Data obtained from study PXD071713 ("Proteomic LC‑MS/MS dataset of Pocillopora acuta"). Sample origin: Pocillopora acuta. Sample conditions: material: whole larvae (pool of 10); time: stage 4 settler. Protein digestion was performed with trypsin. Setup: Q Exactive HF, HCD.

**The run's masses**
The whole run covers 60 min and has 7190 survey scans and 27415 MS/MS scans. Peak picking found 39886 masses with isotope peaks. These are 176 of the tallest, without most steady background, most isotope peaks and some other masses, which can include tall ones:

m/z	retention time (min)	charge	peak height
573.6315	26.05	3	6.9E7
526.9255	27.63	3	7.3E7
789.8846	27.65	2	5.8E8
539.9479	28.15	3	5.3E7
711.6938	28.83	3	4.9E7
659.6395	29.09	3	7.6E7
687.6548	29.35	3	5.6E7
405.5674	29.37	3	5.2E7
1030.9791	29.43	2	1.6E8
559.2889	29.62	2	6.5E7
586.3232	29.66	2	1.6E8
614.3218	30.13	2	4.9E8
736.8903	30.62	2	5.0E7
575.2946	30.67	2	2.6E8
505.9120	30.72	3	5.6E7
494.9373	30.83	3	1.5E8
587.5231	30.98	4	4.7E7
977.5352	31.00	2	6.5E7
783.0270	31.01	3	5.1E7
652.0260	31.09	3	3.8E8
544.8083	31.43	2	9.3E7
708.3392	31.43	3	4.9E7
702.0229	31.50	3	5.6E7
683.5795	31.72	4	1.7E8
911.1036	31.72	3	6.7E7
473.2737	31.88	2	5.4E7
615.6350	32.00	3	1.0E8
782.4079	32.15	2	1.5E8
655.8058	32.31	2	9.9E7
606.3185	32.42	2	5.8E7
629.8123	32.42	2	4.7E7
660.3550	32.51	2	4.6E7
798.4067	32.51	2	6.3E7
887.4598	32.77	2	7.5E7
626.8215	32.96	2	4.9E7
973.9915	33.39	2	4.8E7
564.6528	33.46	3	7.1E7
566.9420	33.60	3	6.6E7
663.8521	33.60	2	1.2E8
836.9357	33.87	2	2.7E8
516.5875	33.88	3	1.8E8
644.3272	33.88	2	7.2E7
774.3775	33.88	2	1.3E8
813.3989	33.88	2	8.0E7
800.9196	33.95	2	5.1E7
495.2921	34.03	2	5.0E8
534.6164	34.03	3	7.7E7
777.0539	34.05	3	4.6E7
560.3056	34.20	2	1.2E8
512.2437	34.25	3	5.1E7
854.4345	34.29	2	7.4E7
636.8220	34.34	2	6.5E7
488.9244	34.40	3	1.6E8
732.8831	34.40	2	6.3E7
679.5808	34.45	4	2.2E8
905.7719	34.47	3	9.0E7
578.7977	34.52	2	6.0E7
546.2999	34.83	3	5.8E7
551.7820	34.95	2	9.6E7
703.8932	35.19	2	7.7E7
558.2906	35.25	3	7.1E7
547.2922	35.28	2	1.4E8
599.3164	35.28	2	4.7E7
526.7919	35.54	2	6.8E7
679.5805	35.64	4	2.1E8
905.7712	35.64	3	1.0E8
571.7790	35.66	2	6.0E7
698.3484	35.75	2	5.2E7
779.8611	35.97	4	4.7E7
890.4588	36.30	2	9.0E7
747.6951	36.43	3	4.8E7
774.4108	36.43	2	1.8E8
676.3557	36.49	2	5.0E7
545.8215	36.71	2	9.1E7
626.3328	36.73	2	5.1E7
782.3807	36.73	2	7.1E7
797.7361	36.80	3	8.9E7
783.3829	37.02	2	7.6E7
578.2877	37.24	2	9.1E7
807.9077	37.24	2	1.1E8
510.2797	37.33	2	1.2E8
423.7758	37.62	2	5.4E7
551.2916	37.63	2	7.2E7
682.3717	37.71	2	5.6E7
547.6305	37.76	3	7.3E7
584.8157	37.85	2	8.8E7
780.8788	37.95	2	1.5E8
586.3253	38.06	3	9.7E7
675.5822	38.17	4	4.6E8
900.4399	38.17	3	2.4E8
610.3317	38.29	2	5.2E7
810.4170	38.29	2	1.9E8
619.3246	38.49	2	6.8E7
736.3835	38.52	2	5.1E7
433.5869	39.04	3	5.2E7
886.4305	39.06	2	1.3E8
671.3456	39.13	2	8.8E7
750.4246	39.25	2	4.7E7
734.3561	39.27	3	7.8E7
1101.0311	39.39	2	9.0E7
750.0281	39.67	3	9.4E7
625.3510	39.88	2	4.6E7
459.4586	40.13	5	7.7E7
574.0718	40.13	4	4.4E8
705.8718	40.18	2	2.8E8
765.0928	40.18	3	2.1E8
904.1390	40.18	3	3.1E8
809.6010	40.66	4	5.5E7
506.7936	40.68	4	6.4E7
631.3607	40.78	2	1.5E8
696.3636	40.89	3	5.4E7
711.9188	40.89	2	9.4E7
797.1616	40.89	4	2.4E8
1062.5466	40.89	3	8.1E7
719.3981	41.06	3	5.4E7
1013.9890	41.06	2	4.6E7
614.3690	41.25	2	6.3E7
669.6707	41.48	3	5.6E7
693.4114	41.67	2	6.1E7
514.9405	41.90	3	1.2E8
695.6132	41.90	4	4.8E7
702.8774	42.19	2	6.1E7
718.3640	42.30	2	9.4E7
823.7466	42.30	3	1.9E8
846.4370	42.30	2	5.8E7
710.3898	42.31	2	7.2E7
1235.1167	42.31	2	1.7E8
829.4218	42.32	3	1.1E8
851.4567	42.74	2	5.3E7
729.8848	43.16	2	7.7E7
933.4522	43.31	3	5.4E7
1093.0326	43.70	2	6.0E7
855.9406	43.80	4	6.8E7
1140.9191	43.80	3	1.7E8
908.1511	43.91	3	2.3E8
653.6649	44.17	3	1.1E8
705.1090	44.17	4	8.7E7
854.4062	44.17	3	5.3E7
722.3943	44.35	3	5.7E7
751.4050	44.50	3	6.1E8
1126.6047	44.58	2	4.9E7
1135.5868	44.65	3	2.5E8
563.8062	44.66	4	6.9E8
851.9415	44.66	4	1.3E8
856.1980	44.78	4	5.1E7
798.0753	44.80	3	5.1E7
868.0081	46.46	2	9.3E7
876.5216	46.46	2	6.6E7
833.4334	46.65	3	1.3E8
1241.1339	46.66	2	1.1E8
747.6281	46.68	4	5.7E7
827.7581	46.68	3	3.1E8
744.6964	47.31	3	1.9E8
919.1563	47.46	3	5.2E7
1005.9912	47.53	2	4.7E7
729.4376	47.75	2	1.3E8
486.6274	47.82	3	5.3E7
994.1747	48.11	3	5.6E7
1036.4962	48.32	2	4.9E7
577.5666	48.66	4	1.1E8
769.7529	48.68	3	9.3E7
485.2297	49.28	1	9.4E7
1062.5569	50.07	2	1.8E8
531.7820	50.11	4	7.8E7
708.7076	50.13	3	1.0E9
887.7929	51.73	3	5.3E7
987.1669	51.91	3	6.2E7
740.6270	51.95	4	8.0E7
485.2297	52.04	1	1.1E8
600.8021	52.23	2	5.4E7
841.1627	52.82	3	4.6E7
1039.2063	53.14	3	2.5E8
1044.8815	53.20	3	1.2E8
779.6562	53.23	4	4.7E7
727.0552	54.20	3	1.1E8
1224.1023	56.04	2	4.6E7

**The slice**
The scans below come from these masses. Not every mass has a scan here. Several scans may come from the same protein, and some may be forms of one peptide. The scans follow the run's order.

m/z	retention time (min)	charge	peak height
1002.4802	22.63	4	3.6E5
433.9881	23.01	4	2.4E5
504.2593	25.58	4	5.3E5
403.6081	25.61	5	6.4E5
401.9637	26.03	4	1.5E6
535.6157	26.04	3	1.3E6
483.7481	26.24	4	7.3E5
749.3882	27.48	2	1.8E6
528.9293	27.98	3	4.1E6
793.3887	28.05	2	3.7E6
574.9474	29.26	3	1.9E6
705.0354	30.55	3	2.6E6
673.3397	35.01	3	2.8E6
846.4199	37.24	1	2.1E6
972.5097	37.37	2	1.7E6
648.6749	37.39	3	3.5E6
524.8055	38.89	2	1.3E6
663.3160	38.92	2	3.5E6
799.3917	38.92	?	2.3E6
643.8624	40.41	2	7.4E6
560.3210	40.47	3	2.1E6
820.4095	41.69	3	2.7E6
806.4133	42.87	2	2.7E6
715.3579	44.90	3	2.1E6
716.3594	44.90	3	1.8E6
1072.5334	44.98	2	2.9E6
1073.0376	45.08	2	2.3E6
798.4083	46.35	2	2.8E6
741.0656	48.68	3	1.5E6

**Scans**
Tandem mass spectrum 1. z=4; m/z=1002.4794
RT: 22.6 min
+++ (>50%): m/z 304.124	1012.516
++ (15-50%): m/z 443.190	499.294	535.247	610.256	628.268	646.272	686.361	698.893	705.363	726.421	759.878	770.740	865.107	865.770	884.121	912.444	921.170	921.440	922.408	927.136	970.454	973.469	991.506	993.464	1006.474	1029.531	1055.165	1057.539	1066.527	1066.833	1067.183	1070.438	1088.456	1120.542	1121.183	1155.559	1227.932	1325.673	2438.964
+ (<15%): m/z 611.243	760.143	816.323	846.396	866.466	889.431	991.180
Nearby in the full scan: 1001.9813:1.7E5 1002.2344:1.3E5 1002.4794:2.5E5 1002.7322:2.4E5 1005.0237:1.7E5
Proposed sequence: unknown

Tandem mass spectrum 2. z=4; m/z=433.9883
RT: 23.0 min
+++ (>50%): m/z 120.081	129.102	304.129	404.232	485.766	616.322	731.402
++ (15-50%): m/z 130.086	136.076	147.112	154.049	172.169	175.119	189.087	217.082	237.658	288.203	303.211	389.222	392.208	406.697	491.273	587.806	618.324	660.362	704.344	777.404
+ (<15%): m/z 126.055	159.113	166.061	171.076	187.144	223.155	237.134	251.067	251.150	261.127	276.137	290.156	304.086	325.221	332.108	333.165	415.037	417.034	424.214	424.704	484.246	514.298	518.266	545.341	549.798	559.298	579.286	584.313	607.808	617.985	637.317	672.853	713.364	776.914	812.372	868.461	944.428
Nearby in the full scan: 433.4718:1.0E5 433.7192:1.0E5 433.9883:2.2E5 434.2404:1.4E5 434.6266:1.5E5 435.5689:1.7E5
Proposed sequence: KM[Oxidation]LIGGFYHRPEIR
Chance of being right: 99%
From: (S)-3-amino-2-methylpropionate transaminase (pdam_00022101, A0A3M6TBU0, Pocillopora damicornis)
Assignments:
175.12,y_1+ +R
288.20,y_2+ +I
514.30,y_4+ +PE
404.23,y_6++ +HR
485.77,y_7++ +Y
559.30,y_8++ +F
587.81,y_9++ +G
392.21,y_9+++
616.32,y_10++ +G
276.14,b_2+ +KM[Oxidation]
389.22,b_3+ +L
607.81,y_10-NH3++
325.22,b_3-CH4SO+
120.08,imm(F)
136.08,imm(Y)

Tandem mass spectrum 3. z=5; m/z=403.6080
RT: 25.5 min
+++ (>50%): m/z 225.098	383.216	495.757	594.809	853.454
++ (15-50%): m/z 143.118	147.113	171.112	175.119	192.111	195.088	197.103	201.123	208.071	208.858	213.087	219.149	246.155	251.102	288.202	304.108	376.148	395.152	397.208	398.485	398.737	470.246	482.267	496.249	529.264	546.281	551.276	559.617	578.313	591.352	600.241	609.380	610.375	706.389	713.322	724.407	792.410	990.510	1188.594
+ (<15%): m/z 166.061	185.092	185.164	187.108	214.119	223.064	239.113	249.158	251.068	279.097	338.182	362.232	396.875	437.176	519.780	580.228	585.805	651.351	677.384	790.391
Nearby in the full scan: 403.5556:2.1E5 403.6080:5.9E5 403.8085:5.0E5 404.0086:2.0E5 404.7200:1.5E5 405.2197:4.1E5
Proposed sequence: LSHPDYIPTHEDILHAR
Chance of being right: 99%
From: Uncharacterized protein (pdam_00014456, A0A3M6U6T3, Pocillopora damicornis)
Assignments:
175.12,y_1+ +R
246.16,y_2+ +A
383.22,y_3+ +H
192.11,y_3++
609.38,y_5+ +IL
724.41,y_6+ +D
853.45,y_7+ +E
990.51,y_8+ +H
495.76,y_8++
546.28,y_9++ +T
1188.59,y_10+ +P
594.81,y_10++
396.88,y_10+++
651.35,y_11++ +I
790.39,y_13++ +DY
559.62,y_14+++ +P
201.12,b_2+ +LS
338.18,b_3+ +H
713.32,b_6+ +PDY
706.39,y_6-H2O+
585.81,y_10-H2O++
376.15,internal PDY
437.18,internal SHPD

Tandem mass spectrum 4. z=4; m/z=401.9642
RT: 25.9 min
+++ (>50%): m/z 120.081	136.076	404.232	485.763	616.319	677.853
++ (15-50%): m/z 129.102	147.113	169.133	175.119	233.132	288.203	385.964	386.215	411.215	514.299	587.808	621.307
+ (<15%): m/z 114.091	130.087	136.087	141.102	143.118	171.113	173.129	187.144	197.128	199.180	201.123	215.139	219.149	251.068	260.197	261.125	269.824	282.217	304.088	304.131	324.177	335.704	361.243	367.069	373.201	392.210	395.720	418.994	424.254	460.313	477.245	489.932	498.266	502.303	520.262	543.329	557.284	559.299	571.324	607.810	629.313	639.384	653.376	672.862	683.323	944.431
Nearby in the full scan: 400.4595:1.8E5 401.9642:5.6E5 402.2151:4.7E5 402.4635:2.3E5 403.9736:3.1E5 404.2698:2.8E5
Compared with scan 2, the neutral mass is about 128.10 Da lighter. Shared peaks include that scan's y_2+, y_4+, y_6++, y_7++, y_8++, y_9++, y_9+++ and y_10++. Shifted by that mass: that scan's b_3+ to 261.13 (b_2+ here).
Proposed sequence: M[Oxidation]LIGGFYHRPEIR
Chance of being right: 99%
From: (S)-3-amino-2-methylpropionate transaminase (pdam_00022101, A0A3M6TBU0, Pocillopora damicornis)
Assignments:
175.12,y_1+ +R
288.20,y_2+ +I
514.30,y_4+ +PE
335.70,y_5++ +R
404.23,y_6++ +H
269.82,y_6+++
485.76,y_7++ +Y
324.18,y_7+++
559.30,y_8++ +F
373.20,y_8+++
587.81,y_9++ +G
392.21,y_9+++
616.32,y_10++ +G
411.22,y_10+++
672.86,y_11++ +I
261.13,b_2+ +M[Oxidation]L
653.38,y_5-NH3+
395.72,y_6-NH3++
477.25,y_7-NH3++
607.81,y_10-NH3++
197.13,b_2-CH4SO+
424.25,b_5-CH4SO+
571.32,b_6-CH4SO+
233.13,a_2+
385.96,prec-CH4SO++++
143.12,internal IG-CO
171.11,internal IG
520.26,internal HRPE
120.08,imm(F)
136.08,imm(Y)
386.22,prec-CH4SO++++ isotope

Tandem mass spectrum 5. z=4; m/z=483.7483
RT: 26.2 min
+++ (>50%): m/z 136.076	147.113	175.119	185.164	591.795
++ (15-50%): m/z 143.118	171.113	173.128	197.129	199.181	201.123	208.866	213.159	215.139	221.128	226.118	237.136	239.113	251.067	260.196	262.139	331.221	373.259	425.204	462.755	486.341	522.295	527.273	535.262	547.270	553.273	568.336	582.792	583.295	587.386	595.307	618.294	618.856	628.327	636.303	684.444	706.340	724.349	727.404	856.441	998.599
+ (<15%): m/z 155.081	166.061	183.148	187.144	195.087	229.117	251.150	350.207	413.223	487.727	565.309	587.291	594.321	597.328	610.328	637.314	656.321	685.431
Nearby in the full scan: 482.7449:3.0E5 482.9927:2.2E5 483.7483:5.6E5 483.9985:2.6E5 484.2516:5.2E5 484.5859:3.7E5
Proposed sequence: VHPSNTIEEVLEHDRR as its M+1 isotope
Chance of being right: 99%
From: Peptidase M20 dimerisation domain-containing protein (pdam_00010946, A0A3M6UGW4, Pocillopora damicornis)
Assignments:
175.12,y_1+ +R
331.22,y_2+ +R
583.30,y_4+ +HD
413.22,y_6++ +LE
462.76,y_7++ +V
527.27,y_8++ +E
591.80,y_9++ +E
237.14,b_2+ +VH
535.26,b_5+ +PSN
636.30,b_6+ +T
610.33,b_11++
582.79,y_9-H2O++
618.29,b_6-H2O+

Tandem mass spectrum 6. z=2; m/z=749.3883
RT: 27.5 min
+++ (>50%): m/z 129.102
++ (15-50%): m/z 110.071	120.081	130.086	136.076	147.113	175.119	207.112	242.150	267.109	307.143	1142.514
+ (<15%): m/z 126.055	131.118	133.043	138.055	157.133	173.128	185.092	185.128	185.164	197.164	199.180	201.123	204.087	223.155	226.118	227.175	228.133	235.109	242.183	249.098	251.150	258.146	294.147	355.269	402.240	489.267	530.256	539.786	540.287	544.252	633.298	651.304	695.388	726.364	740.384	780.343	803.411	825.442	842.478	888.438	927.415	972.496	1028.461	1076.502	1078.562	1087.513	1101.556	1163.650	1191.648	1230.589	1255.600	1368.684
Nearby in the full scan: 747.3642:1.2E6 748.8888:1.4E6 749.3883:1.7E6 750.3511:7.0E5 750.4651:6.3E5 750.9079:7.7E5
Proposed sequence: KLINTFENNFEK as its M+1 isotope
Chance of being right: 99%
From: Uncharacterized protein (PMEA_00034785, A0AAU9W7U9, Pocillopora meandrina)
Assignments:
147.11,y_1+ +K
651.30,y_5+
780.34,y_6+ +E
927.42,y_7+ +F
1028.46,y_8+ +T
1142.51,y_9+ +N
1255.60,y_10+ +I
1368.68,y_11+ +L
242.18,b_2+ +KL
355.27,b_3+ +I
129.10,y_1-H2O+
130.09,y_1-NH3+
258.15,y_2-H2O+
633.30,y_5-H2O+
740.38,prec-NH3++
120.08,imm(F)

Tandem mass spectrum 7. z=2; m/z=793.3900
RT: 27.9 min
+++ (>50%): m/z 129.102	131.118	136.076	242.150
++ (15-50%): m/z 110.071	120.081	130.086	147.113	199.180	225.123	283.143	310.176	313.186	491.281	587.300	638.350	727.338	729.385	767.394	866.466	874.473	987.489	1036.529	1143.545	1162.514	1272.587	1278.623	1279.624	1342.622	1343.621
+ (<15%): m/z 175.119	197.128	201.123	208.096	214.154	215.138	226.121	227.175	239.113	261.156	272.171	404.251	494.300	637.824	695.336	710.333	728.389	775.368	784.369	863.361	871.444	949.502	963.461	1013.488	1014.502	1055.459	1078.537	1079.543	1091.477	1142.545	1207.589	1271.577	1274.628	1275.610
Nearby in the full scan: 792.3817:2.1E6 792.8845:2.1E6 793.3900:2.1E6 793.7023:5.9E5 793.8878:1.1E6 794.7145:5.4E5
Proposed sequence: FYTHDQALDAIYK as its M+1 isotope
Chance of being right: 99%
From: RRM domain-containing protein (PMEA_00009526, A0AAU9WRF5, Pocillopora meandrina)
Assignments:
147.11,y_1+ +K
310.18,y_2+ +Y
494.30,y_4+ +AI
1036.53,y_9+
587.30,y_10++ +H
1274.63,y_11+ +T
637.82,y_11++
863.36,b_7+
1091.48,b_9+ +LD
1162.51,b_10+ +A
1275.61,b_11+ +I
129.10,y_1-H2O+
130.09,y_1-NH3+
283.14,a_2+
784.37,prec-NH3++
313.19,internal QAL
110.07,imm(H)
120.08,imm(F)
136.08,imm(Y)

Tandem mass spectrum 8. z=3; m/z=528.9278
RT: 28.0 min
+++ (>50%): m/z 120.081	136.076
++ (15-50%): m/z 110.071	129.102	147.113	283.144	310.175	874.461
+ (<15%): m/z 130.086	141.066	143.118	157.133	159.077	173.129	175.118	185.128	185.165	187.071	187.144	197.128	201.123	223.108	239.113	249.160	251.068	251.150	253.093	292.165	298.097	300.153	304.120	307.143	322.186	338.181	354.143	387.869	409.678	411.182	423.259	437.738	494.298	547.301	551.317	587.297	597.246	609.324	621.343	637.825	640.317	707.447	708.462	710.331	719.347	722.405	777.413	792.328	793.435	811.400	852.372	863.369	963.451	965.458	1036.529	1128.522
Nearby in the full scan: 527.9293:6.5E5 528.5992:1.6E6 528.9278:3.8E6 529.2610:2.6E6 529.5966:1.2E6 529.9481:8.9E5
Proposed sequence: FYTHDQALDAIYK
Chance of being right: 99%
From: RRM domain-containing protein (PMEA_00009526, A0AAU9WRF5, Pocillopora meandrina)
Assignments:
147.11,y_1+ +K
310.18,y_2+ +Y
423.26,y_3+ +I
494.30,y_4+ +A
609.32,y_5+ +D
722.41,y_6+ +L
793.44,y_7+ +A
1036.53,y_9+ +DQ
587.30,y_10++ +H
637.83,y_11++ +T
719.35,y_12++ +Y
792.33,b_6+
863.37,b_7+ +A
129.10,y_1-H2O+
130.09,y_1-NH3+
292.17,y_2-H2O+
283.14,a_2+
157.13,internal AL-CO
159.08,internal DA-CO
185.13,internal AL
187.07,internal DA
239.11,internal TH
253.09,internal HD
300.15,internal ALD
354.14,internal THD
110.07,imm(H)
120.08,imm(F)
136.08,imm(Y)

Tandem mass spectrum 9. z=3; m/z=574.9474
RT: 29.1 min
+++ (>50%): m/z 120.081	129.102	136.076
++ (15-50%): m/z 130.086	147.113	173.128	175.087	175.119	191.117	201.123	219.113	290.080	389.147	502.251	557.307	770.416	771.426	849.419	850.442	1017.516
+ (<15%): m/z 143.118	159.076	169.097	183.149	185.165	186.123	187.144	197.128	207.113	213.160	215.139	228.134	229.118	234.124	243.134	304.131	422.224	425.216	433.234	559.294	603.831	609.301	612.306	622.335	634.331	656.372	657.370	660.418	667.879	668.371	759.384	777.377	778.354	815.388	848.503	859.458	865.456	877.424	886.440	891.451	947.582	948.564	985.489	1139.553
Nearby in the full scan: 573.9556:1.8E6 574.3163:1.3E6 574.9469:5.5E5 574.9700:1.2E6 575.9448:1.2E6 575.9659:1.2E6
Proposed sequence: AFVC[Carbamidomethyl]EVPAPGHTFYK
Chance of being right: 90%
From: Uncharacterized protein (PMEA_00034785, A0AAU9W7U9, Pocillopora meandrina)
Assignments:
147.11,y_1+ +K
849.42,y_7+
425.22,y_7++
1017.52,y_9+ +PA
219.11,b_2+ +AF
129.10,y_1-H2O+
130.09,y_1-NH3+
191.12,a_2+
389.15,internal VC[Carbamidomethyl]E
120.08,imm(F)
136.08,imm(Y)

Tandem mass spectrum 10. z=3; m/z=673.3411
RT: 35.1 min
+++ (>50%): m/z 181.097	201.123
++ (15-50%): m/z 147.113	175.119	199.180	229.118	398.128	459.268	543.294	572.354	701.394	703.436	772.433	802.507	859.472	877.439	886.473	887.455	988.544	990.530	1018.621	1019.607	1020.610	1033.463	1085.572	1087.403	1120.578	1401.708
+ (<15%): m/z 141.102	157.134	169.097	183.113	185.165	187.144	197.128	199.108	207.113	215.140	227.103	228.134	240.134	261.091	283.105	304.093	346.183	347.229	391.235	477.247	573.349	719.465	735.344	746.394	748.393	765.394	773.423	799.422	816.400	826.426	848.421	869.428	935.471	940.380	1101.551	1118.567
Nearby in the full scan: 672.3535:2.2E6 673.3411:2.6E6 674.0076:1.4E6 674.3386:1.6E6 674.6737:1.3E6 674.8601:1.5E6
Proposed sequence: DIMEKPGFDVNAEILNGR
Chance of being right: 99%
From: Uncharacterized protein (pdam_00013786, A0A3M6UFP8, Pocillopora damicornis)
Assignments:
175.12,y_1+ +R
346.18,y_3+ +NG
459.27,y_4+ +L
572.35,y_5+ +I
701.39,y_6+ +E
772.43,y_7+ +A
886.47,y_8+ +N
1401.71,y_13+
229.12,b_2+ +DI
1033.46,b_9+
201.12,a_2+

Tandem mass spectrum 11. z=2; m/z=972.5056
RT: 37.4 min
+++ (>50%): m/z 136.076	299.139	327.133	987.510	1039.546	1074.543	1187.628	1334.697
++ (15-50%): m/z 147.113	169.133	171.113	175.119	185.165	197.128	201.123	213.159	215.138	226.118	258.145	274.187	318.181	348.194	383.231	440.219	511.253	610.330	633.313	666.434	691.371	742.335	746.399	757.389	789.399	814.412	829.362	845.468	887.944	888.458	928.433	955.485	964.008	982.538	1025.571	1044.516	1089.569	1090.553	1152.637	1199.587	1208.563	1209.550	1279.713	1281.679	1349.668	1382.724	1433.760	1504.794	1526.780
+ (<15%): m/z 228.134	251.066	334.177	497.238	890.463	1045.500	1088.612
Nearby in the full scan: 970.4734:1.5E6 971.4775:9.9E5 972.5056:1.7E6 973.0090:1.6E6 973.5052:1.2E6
Proposed sequence: YYIAVFLSPAQSDDKVK
Chance of being right: 99%
From: Uncharacterized protein (PMEA_00034785, A0AAU9W7U9, Pocillopora meandrina)
Assignments:
147.11,y_1+ +K
691.37,y_6+
890.46,y_8+ +AQ
987.51,y_9+ +P
1074.54,y_10+ +S
1187.63,y_11+ +L
1334.70,y_12+ +F
1433.76,y_13+ +V
1504.79,y_14+ +A
327.13,b_2+ +YY
440.22,b_3+ +I
511.25,b_4+ +A
610.33,b_5+ +V
757.39,b_6+ +F
299.14,a_2+
964.01,prec-NH3++
201.12,internal LS
348.19,internal YIA
136.08,imm(Y)
Likely co-fragmented peptide: VAFTGSTEIGHVIMQAAGR [z=2] - b_2+ 171.11, y_1+ 175.12, b_3+ 318.18, y_6+ 633.31, y_7+ 746.40, y_8+ 845.47, y_10+ 1039.55, y_11+ 1152.64, y_12+ 1281.68, y_13+ 1382.72, y_15+ 1526.78

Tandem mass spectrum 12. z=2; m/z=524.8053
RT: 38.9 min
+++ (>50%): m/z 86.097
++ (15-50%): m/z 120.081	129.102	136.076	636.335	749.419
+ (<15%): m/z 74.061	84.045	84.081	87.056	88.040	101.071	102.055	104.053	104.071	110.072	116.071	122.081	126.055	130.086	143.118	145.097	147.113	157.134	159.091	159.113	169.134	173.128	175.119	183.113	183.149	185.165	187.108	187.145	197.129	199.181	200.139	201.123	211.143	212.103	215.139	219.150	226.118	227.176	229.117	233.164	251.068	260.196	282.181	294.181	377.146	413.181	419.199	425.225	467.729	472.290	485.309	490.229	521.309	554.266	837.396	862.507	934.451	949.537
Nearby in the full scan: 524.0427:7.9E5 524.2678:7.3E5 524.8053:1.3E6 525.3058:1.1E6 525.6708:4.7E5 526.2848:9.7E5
Proposed sequence: VSILDGGFLK
Chance of being right: 99%
From: Rhodanese domain-containing protein (pdam_00003694, A0A3M6UEM0, Pocillopora damicornis)
Assignments:
147.11,y_1+ +K
260.20,y_2+ +L
521.31,y_5+ +GGF
636.34,y_6+ +D
749.42,y_7+ +L
862.51,y_8+ +I
949.54,y_9+ +S
187.11,b_2+ +VS
129.10,y_1-H2O+
130.09,y_1-NH3+
282.18,b_3-H2O+
159.11,a_2+
173.13,internal SI-CO
183.11,internal SI-H2O
199.18,internal IL-CO
201.12,internal SI
227.18,internal IL
229.12,internal LD
377.15,internal DGGF
84.08,imm(K-NH3)
86.10,imm(L/I)
88.04,imm(D)
120.08,imm(F)

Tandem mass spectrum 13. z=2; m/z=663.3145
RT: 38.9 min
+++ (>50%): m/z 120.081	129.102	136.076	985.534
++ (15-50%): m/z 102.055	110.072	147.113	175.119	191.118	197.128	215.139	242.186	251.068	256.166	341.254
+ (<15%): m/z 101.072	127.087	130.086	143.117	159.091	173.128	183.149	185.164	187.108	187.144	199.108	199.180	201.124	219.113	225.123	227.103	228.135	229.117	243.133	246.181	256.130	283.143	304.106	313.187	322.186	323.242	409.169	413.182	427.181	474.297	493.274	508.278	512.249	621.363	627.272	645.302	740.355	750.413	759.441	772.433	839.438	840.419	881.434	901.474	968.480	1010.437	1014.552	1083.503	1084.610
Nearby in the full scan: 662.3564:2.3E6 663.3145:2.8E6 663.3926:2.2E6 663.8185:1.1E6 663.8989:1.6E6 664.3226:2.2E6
Proposed sequence: ELDSMEIFDVK
Chance of being right: 90%
From: Uncharacterized protein (pdam_00002554, A0A3M6TRV2, Pocillopora damicornis)
Assignments:
147.11,y_1+ +K
246.18,y_2+ +V
508.28,y_4+ +FD
621.36,y_5+ +I
750.41,y_6+ +E
881.43,y_7+ +M
968.48,y_8+ +S
1083.50,y_9+ +D
243.13,b_2+ +EL
129.10,y_1-H2O+
130.09,y_1-NH3+
225.12,b_2-H2O+
427.18,b_4-H2O+
102.06,a_1+
215.14,a_2+
120.08,imm(F)
Likely co-fragmented peptide: LKVPEWVDLVK [z=2] - b_2+ 242.19, b_3+ 341.25, y_6+ 759.44, y_8+ 985.53, y_9+ 1084.61

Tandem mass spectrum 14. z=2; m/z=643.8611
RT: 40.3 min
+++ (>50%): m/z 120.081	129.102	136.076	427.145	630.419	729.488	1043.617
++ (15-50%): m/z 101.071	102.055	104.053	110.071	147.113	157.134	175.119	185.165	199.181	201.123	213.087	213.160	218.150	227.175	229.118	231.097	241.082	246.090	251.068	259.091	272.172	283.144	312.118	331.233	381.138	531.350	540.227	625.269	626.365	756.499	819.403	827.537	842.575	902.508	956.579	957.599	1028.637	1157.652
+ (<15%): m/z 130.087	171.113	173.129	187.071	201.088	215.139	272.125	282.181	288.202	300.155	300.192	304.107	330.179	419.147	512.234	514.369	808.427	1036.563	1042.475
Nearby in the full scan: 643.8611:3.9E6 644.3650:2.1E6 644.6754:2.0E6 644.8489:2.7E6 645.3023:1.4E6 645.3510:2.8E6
Proposed sequence: EEADLVVSLIAK
Chance of being right: 99%
From: Uncharacterized protein (PMEA_00034785, A0AAU9W7U9, Pocillopora meandrina)
Assignments:
147.11,y_1+ +K
218.15,y_2+ +A
331.23,y_3+ +I
531.35,y_5+ +SL
630.42,y_6+ +V
729.49,y_7+ +V
842.58,y_8+ +L
957.60,y_9+ +D
1028.64,y_10+ +A
259.09,b_2+ +EE
129.10,y_1-H2O+
130.09,y_1-NH3+
201.12,y_2-NH3+
241.08,b_2-H2O+
312.12,b_3-H2O+
427.15,b_4-H2O+
540.23,b_5-H2O+
102.06,a_1+
231.10,a_2+
282.18,internal VSL-H2O
300.16,internal ADL
300.19,internal VSL

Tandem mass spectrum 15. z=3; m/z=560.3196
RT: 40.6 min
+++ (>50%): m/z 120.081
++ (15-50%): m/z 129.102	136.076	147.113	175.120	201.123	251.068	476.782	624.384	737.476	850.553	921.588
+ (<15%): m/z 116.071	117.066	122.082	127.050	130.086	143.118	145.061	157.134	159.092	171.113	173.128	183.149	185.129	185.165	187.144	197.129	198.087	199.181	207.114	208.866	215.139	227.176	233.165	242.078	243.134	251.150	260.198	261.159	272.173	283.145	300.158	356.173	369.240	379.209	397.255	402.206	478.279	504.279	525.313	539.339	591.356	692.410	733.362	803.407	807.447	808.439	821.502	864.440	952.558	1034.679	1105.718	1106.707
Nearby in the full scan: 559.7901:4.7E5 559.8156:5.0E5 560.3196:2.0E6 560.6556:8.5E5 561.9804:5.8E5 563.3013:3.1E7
Proposed sequence: GSDNTVAIALIVQHIK
Chance of being right: 99%
From: uridine/cytidine kinase (pdam_00004341, A0A3M6UIZ5, Pocillopora damicornis)
Assignments:
147.11,y_1+ +K
260.20,y_2+ +I
397.26,y_3+ +H
525.31,y_4+ +Q
624.38,y_5+ +V
737.48,y_6+ +I
369.24,y_6++
850.55,y_7+ +L
921.59,y_8+ +A
1034.68,y_9+ +I
1105.72,y_10+ +A
145.06,b_2+ +GS
129.10,y_1-H2O+
130.09,y_1-NH3+
127.05,b_2-H2O+
242.08,b_3-H2O+
117.07,a_2+
379.21,internal QHI
478.28,internal IVQH

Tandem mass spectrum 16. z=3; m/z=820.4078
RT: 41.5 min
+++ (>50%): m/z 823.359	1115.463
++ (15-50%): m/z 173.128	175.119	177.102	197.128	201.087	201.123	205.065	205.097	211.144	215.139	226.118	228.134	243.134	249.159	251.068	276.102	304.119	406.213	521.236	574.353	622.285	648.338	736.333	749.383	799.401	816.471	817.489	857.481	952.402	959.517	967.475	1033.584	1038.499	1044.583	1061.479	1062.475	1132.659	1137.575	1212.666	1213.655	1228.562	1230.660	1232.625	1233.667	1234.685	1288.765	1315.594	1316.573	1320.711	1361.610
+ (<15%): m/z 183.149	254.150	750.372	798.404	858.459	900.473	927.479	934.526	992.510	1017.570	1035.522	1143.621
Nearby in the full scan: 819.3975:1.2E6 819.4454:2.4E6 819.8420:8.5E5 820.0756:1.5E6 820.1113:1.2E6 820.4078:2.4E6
Proposed sequence: ADKYGITPLLASIYESNTDC[Carbamidomethyl]VK as its M+1 isotope
Chance of being right: 99%
From: Uncharacterized protein (pdam_00013786, A0A3M6UFP8, Pocillopora damicornis)
Assignments:
406.21,y_3+ +C[Carbamidomethyl]VK
521.24,y_4+ +D
622.29,y_5+ +T
736.33,y_6+ +N
823.36,y_7+ +S
952.40,y_8+ +E
1115.46,y_9+ +Y
1228.56,y_10+ +I
1315.59,y_11+ +S
648.34,b_6+
749.38,b_7+ +T
959.52,b_9+ +PL
1143.62,b_11+ +LA
1230.66,b_12+ +S
1212.67,b_12-H2O+
1213.66,b_12-NH3+

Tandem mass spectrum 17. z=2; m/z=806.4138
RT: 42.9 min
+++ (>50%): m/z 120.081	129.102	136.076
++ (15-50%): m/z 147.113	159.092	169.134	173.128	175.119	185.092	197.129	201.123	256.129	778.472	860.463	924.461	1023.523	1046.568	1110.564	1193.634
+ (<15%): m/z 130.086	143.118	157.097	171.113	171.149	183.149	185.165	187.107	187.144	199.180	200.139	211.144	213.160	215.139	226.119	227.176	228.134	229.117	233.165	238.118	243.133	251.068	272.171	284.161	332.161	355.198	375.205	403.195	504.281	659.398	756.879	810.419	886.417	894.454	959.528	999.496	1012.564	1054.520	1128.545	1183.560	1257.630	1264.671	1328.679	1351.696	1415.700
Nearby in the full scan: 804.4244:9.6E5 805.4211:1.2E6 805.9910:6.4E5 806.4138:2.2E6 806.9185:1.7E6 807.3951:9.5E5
Proposed sequence: VPSAFSVNFEM[Oxidation]VLR
Chance of being right: 99%
From: LolA-like domain-containing protein (pdam_00001111, A0A3M6V2C9, Pocillopora damicornis)
Assignments:
175.12,y_1+ +R
810.42,y_6+
924.46,y_7+ +N
1023.52,y_8+ +V
1110.56,y_9+ +S
1257.63,y_10+ +F
1328.68,y_11+ +A
1415.70,y_12+ +S
756.88,y_13++ +P
197.13,b_2+ +VP
284.16,b_3+ +S
355.20,b_4+ +A
860.46,y_7-CH4SO+
959.53,y_8-CH4SO+
1046.57,y_9-CH4SO+
1193.63,y_10-CH4SO+
1264.67,y_11-CH4SO+
1351.70,y_12-CH4SO+
169.13,a_2+
238.12,internal PSA-H2O
256.13,internal PSA
403.20,internal PSAF
120.08,imm(F)

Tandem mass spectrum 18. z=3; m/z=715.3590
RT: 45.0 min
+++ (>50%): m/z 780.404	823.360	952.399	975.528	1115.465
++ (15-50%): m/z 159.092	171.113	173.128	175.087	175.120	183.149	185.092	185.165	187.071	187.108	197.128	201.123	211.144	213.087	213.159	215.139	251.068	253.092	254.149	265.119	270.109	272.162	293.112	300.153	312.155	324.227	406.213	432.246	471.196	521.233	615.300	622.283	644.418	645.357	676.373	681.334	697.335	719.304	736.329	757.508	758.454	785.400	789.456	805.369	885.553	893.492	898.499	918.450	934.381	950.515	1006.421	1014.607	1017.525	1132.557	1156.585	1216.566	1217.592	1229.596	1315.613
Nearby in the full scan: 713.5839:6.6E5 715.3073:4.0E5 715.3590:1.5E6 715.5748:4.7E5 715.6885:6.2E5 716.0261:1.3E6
Proposed sequence: YGITPLLASIYESNTDC[Carbamidomethyl]VK
Chance of being right: 99%
From: Uncharacterized protein (pdam_00013786, A0A3M6UFP8, Pocillopora damicornis)
Assignments:
406.21,y_3+ +C[Carbamidomethyl]VK
521.23,y_4+ +D
622.28,y_5+ +T
736.33,y_6+ +N
823.36,y_7+ +S
952.40,y_8+ +E
1115.47,y_9+ +Y
645.36,b_6+
758.45,b_7+ +L
719.30,y_6-NH3+
934.38,y_8-H2O+
898.50,b_9-H2O+
254.15,internal GIT-H2O
272.16,internal GIT
324.23,internal PLL
Likely co-fragmented peptide: TTPDVIFC[Carbamidomethyl]FGFK [z=2] - b_3+ 300.15, y_6+ 805.37, y_7+ 918.45, y_8+ 1017.53, y_10+ 1229.60

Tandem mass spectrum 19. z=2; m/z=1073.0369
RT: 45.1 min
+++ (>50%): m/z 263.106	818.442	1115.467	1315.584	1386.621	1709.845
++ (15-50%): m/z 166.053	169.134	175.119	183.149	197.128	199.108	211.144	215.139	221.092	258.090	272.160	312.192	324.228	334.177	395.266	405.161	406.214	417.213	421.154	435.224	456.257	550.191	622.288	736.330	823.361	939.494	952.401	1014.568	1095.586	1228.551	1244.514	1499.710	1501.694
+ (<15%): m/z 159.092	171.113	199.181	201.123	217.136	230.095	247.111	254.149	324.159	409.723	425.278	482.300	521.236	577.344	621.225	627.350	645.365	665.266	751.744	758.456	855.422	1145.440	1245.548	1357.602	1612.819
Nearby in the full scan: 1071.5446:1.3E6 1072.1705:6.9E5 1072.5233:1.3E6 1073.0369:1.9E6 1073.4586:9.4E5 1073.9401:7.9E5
Proposed sequence: YGITPLLASIYESNTDC[Carbamidomethyl]VK as its M+1 isotope
Chance of being right: 99%
From: Uncharacterized protein (pdam_00013786, A0A3M6UFP8, Pocillopora damicornis)
Assignments:
406.21,y_3+ +C[Carbamidomethyl]VK
521.24,y_4+ +D
622.29,y_5+ +T
736.33,y_6+ +N
823.36,y_7+ +S
952.40,y_8+ +E
1115.47,y_9+ +Y
1228.55,y_10+ +I
1315.58,y_11+ +S
1386.62,y_12+ +A
1499.71,y_13+ +L
1709.85,y_15+ +PL
855.42,y_15++
221.09,b_2+ +YG
334.18,b_3+ +I
435.22,b_4+ +T
645.37,b_6+ +PL
417.21,b_4-H2O+
627.35,b_6-H2O+
171.11,internal GI
183.15,internal PL-CO
197.13,internal IT-H2O
199.11,internal TP
201.12,internal SI
211.14,internal PL
215.14,internal IT
254.15,internal GIT-H2O
272.16,internal GIT
312.19,internal ITP
324.23,internal PLL
395.27,internal PLLA
425.28,internal ITPL
482.30,internal PLLAS

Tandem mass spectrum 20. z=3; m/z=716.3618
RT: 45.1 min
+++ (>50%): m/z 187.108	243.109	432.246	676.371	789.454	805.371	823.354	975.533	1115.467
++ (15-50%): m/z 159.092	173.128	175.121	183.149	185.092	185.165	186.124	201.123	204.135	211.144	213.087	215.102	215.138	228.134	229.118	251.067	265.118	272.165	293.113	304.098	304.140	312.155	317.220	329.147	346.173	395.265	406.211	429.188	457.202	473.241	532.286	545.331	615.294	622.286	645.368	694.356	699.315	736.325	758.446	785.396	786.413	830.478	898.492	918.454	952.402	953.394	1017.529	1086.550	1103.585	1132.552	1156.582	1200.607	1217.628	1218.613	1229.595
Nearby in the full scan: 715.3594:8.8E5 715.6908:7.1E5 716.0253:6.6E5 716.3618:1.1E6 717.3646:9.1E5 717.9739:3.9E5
Proposed sequence: YGITPLLASIYESNTDC[Carbamidomethyl]VK as its M+3 isotope
Chance of being right: 99%
From: Uncharacterized protein (pdam_00013786, A0A3M6UFP8, Pocillopora damicornis)
Assignments:
406.21,y_3+ +C[Carbamidomethyl]VK
622.29,y_5+ +TD
736.33,y_6+ +N
823.35,y_7+ +S
952.40,y_8+ +E
1115.47,y_9+ +Y
532.29,b_5+
645.37,b_6+ +L
758.45,b_7+ +L
898.49,b_9-H2O+

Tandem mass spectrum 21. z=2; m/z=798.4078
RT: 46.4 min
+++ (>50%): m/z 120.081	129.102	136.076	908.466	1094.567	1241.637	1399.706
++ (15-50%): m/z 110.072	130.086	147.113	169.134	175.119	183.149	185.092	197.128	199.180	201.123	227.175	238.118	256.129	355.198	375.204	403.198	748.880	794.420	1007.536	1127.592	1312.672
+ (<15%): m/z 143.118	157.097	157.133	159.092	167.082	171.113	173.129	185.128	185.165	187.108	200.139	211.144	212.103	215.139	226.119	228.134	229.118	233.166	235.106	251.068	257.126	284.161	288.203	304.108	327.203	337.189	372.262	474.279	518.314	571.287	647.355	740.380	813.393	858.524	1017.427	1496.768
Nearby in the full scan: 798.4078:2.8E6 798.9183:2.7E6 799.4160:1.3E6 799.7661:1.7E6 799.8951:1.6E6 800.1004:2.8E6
Against scan 17, the neutral mass is about 16.01 Da lighter. The peaks in common include that scan's b_2+, b_3+, b_4+ and y_1+. Shifted by that mass: scan 17's y_6+ to 794.42, y_7+ to 908.47, y_9+ to 1094.57, y_10+ to 1241.64, y_11+ to 1312.67.
Proposed sequence: VPSAFSVNFEMVLR
Chance of being right: 90%
From: LolA-like domain-containing protein (pdam_00001111, A0A3M6V2C9, Pocillopora damicornis)
Assignments:
175.12,y_1+ +R
288.20,y_2+ +L
518.31,y_4+ +MV
647.36,y_5+ +E
794.42,y_6+ +F
908.47,y_7+ +N
1007.54,y_8+ +V
1094.57,y_9+ +S
1241.64,y_10+ +F
1312.67,y_11+ +A
1399.71,y_12+ +S
1496.77,y_13+ +P
748.88,y_13++
197.13,b_2+ +VP
284.16,b_3+ +S
355.20,b_4+ +A
337.19,b_4-H2O+
571.29,b_6-H2O+
169.13,a_2+
327.20,a_4+
157.10,internal PS-CO
167.08,internal PS-H2O
185.09,internal PS
187.11,internal SV
235.11,internal FS
238.12,internal PSA-H2O
256.13,internal PSA
403.20,internal PSAF
120.08,imm(F)

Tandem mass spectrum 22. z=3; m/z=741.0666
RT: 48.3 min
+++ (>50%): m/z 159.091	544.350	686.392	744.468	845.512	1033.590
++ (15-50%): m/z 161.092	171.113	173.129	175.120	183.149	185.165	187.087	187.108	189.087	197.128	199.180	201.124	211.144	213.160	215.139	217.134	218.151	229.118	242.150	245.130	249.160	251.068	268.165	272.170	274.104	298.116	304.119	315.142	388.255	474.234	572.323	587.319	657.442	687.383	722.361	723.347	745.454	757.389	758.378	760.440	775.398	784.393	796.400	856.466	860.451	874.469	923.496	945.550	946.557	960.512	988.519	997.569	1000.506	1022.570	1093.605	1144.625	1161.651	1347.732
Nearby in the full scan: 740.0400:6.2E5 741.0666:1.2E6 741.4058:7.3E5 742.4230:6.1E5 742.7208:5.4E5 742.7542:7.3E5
Proposed sequence: TSPFTQLVWQSTTSIGVGIAK
Chance of being right: 99%
From: Uncharacterized protein (PMEA_00034785, A0AAU9W7U9, Pocillopora meandrina)
Assignments:
218.15,y_2+ +AK
388.26,y_4+ +GI
544.35,y_6+ +GV
657.44,y_7+ +I
744.47,y_8+ +S
845.51,y_9+ +T
946.56,y_10+ +T
1033.59,y_11+ +S
1161.65,y_12+ +Q
1347.73,y_13+ +W
189.09,b_2+ +TS
775.40,b_7+
874.47,b_8+ +V
201.12,y_2-NH3+
1144.63,y_12-NH3+
572.32,y_12-H2O++
757.39,b_7-H2O+
758.38,b_7-NH3+
856.47,b_8-H2O+
161.09,a_2+
171.11,internal IG
185.17,internal LV-CO
213.16,internal LV
217.13,internal PF-CO
242.15,internal QL
245.13,internal PF
474.23,internal PFTQ
587.32,internal PFTQL
686.39,internal PFTQLV
159.09,imm(W)

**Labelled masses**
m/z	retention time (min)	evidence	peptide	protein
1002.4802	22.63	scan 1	no label	-
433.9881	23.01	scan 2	KM[Oxidation]LIGGFYHRPEIR	(S)-3-amino-2-methylpropionate transaminase (A0A3M6TBU0)
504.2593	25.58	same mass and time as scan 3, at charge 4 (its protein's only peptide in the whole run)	LSHPDYIPTHEDILHAR	Uncharacterized protein (A0A3M6U6T3) (rests on one peptide)
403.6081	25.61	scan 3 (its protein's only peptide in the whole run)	LSHPDYIPTHEDILHAR	Uncharacterized protein (A0A3M6U6T3) (rests on one peptide)
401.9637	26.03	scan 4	M[Oxidation]LIGGFYHRPEIR	(S)-3-amino-2-methylpropionate transaminase (A0A3M6TBU0)
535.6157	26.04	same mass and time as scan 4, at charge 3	M[Oxidation]LIGGFYHRPEIR	(S)-3-amino-2-methylpropionate transaminase (A0A3M6TBU0)
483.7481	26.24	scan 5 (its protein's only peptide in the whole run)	VHPSNTIEEVLEHDRR as its M+1 isotope	Peptidase M20 dimerisation domain-containing protein (A0A3M6UGW4) (rests on one peptide)
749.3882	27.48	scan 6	KLINTFENNFEK as its M+1 isotope	Uncharacterized protein (A0AAU9W7U9)
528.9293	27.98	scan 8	FYTHDQALDAIYK	RRM domain-containing protein (A0AAU9WRF5)
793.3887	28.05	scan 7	FYTHDQALDAIYK as its M+1 isotope	RRM domain-containing protein (A0AAU9WRF5)
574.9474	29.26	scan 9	AFVC[Carbamidomethyl]EVPAPGHTFYK	Uncharacterized protein (A0AAU9W7U9)
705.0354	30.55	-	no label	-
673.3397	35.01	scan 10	DIMEKPGFDVNAEILNGR	Uncharacterized protein (A0A3M6UFP8)
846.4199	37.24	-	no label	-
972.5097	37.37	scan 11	YYIAVFLSPAQSDDKVK	Uncharacterized protein (A0AAU9W7U9)
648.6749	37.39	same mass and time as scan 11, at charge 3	YYIAVFLSPAQSDDKVK	Uncharacterized protein (A0AAU9W7U9)
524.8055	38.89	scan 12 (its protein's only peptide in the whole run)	VSILDGGFLK	Rhodanese domain-containing protein (A0A3M6UEM0) (rests on one peptide)
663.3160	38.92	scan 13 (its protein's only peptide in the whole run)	ELDSMEIFDVK	Uncharacterized protein (A0A3M6TRV2) (rests on one peptide)
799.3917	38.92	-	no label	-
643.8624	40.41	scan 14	EEADLVVSLIAK	Uncharacterized protein (A0AAU9W7U9)
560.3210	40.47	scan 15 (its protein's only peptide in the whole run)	GSDNTVAIALIVQHIK	uridine/cytidine kinase (A0A3M6UIZ5) (rests on one peptide)
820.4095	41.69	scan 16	ADKYGITPLLASIYESNTDC[Carbamidomethyl]VK as its M+1 isotope	Uncharacterized protein (A0A3M6UFP8)
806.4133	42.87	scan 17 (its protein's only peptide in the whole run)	VPSAFSVNFEM[Oxidation]VLR	LolA-like domain-containing protein (A0A3M6V2C9) (rests on one peptide)
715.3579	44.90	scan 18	YGITPLLASIYESNTDC[Carbamidomethyl]VK	Uncharacterized protein (A0A3M6UFP8)
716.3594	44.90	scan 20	YGITPLLASIYESNTDC[Carbamidomethyl]VK as its M+3 isotope	Uncharacterized protein (A0A3M6UFP8)
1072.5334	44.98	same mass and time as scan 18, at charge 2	YGITPLLASIYESNTDC[Carbamidomethyl]VK	Uncharacterized protein (A0A3M6UFP8)
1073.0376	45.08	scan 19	YGITPLLASIYESNTDC[Carbamidomethyl]VK as its M+1 isotope	Uncharacterized protein (A0A3M6UFP8)
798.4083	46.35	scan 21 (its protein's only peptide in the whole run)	VPSAFSVNFEMVLR	LolA-like domain-containing protein (A0A3M6V2C9) (rests on one peptide)
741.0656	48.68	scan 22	TSPFTQLVWQSTTSIGVGIAK	Uncharacterized protein (A0AAU9W7U9)

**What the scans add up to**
- Scans 2 and 4: 2 peptides of (S)-3-amino-2-methylpropionate transaminase (pdam_00022101, A0A3M6TBU0, Pocillopora damicornis). These scans cover residues 360-373 of its 503 residues.
- Scans 6, 9, 11, 14 and 22: 5 peptides of Uncharacterized protein (PMEA_00034785, A0AAU9W7U9, Pocillopora meandrina). These scans cover residues 42-53, 696-716, 730-746, 810-821 and 888-902 of its 1128 residues.
- Scans 10, 16, 18, 19 and 20: 3 peptides of Uncharacterized protein (pdam_00013786, A0A3M6UFP8, Pocillopora damicornis). These scans cover residues 19-36 and 64-85 of its 118 residues.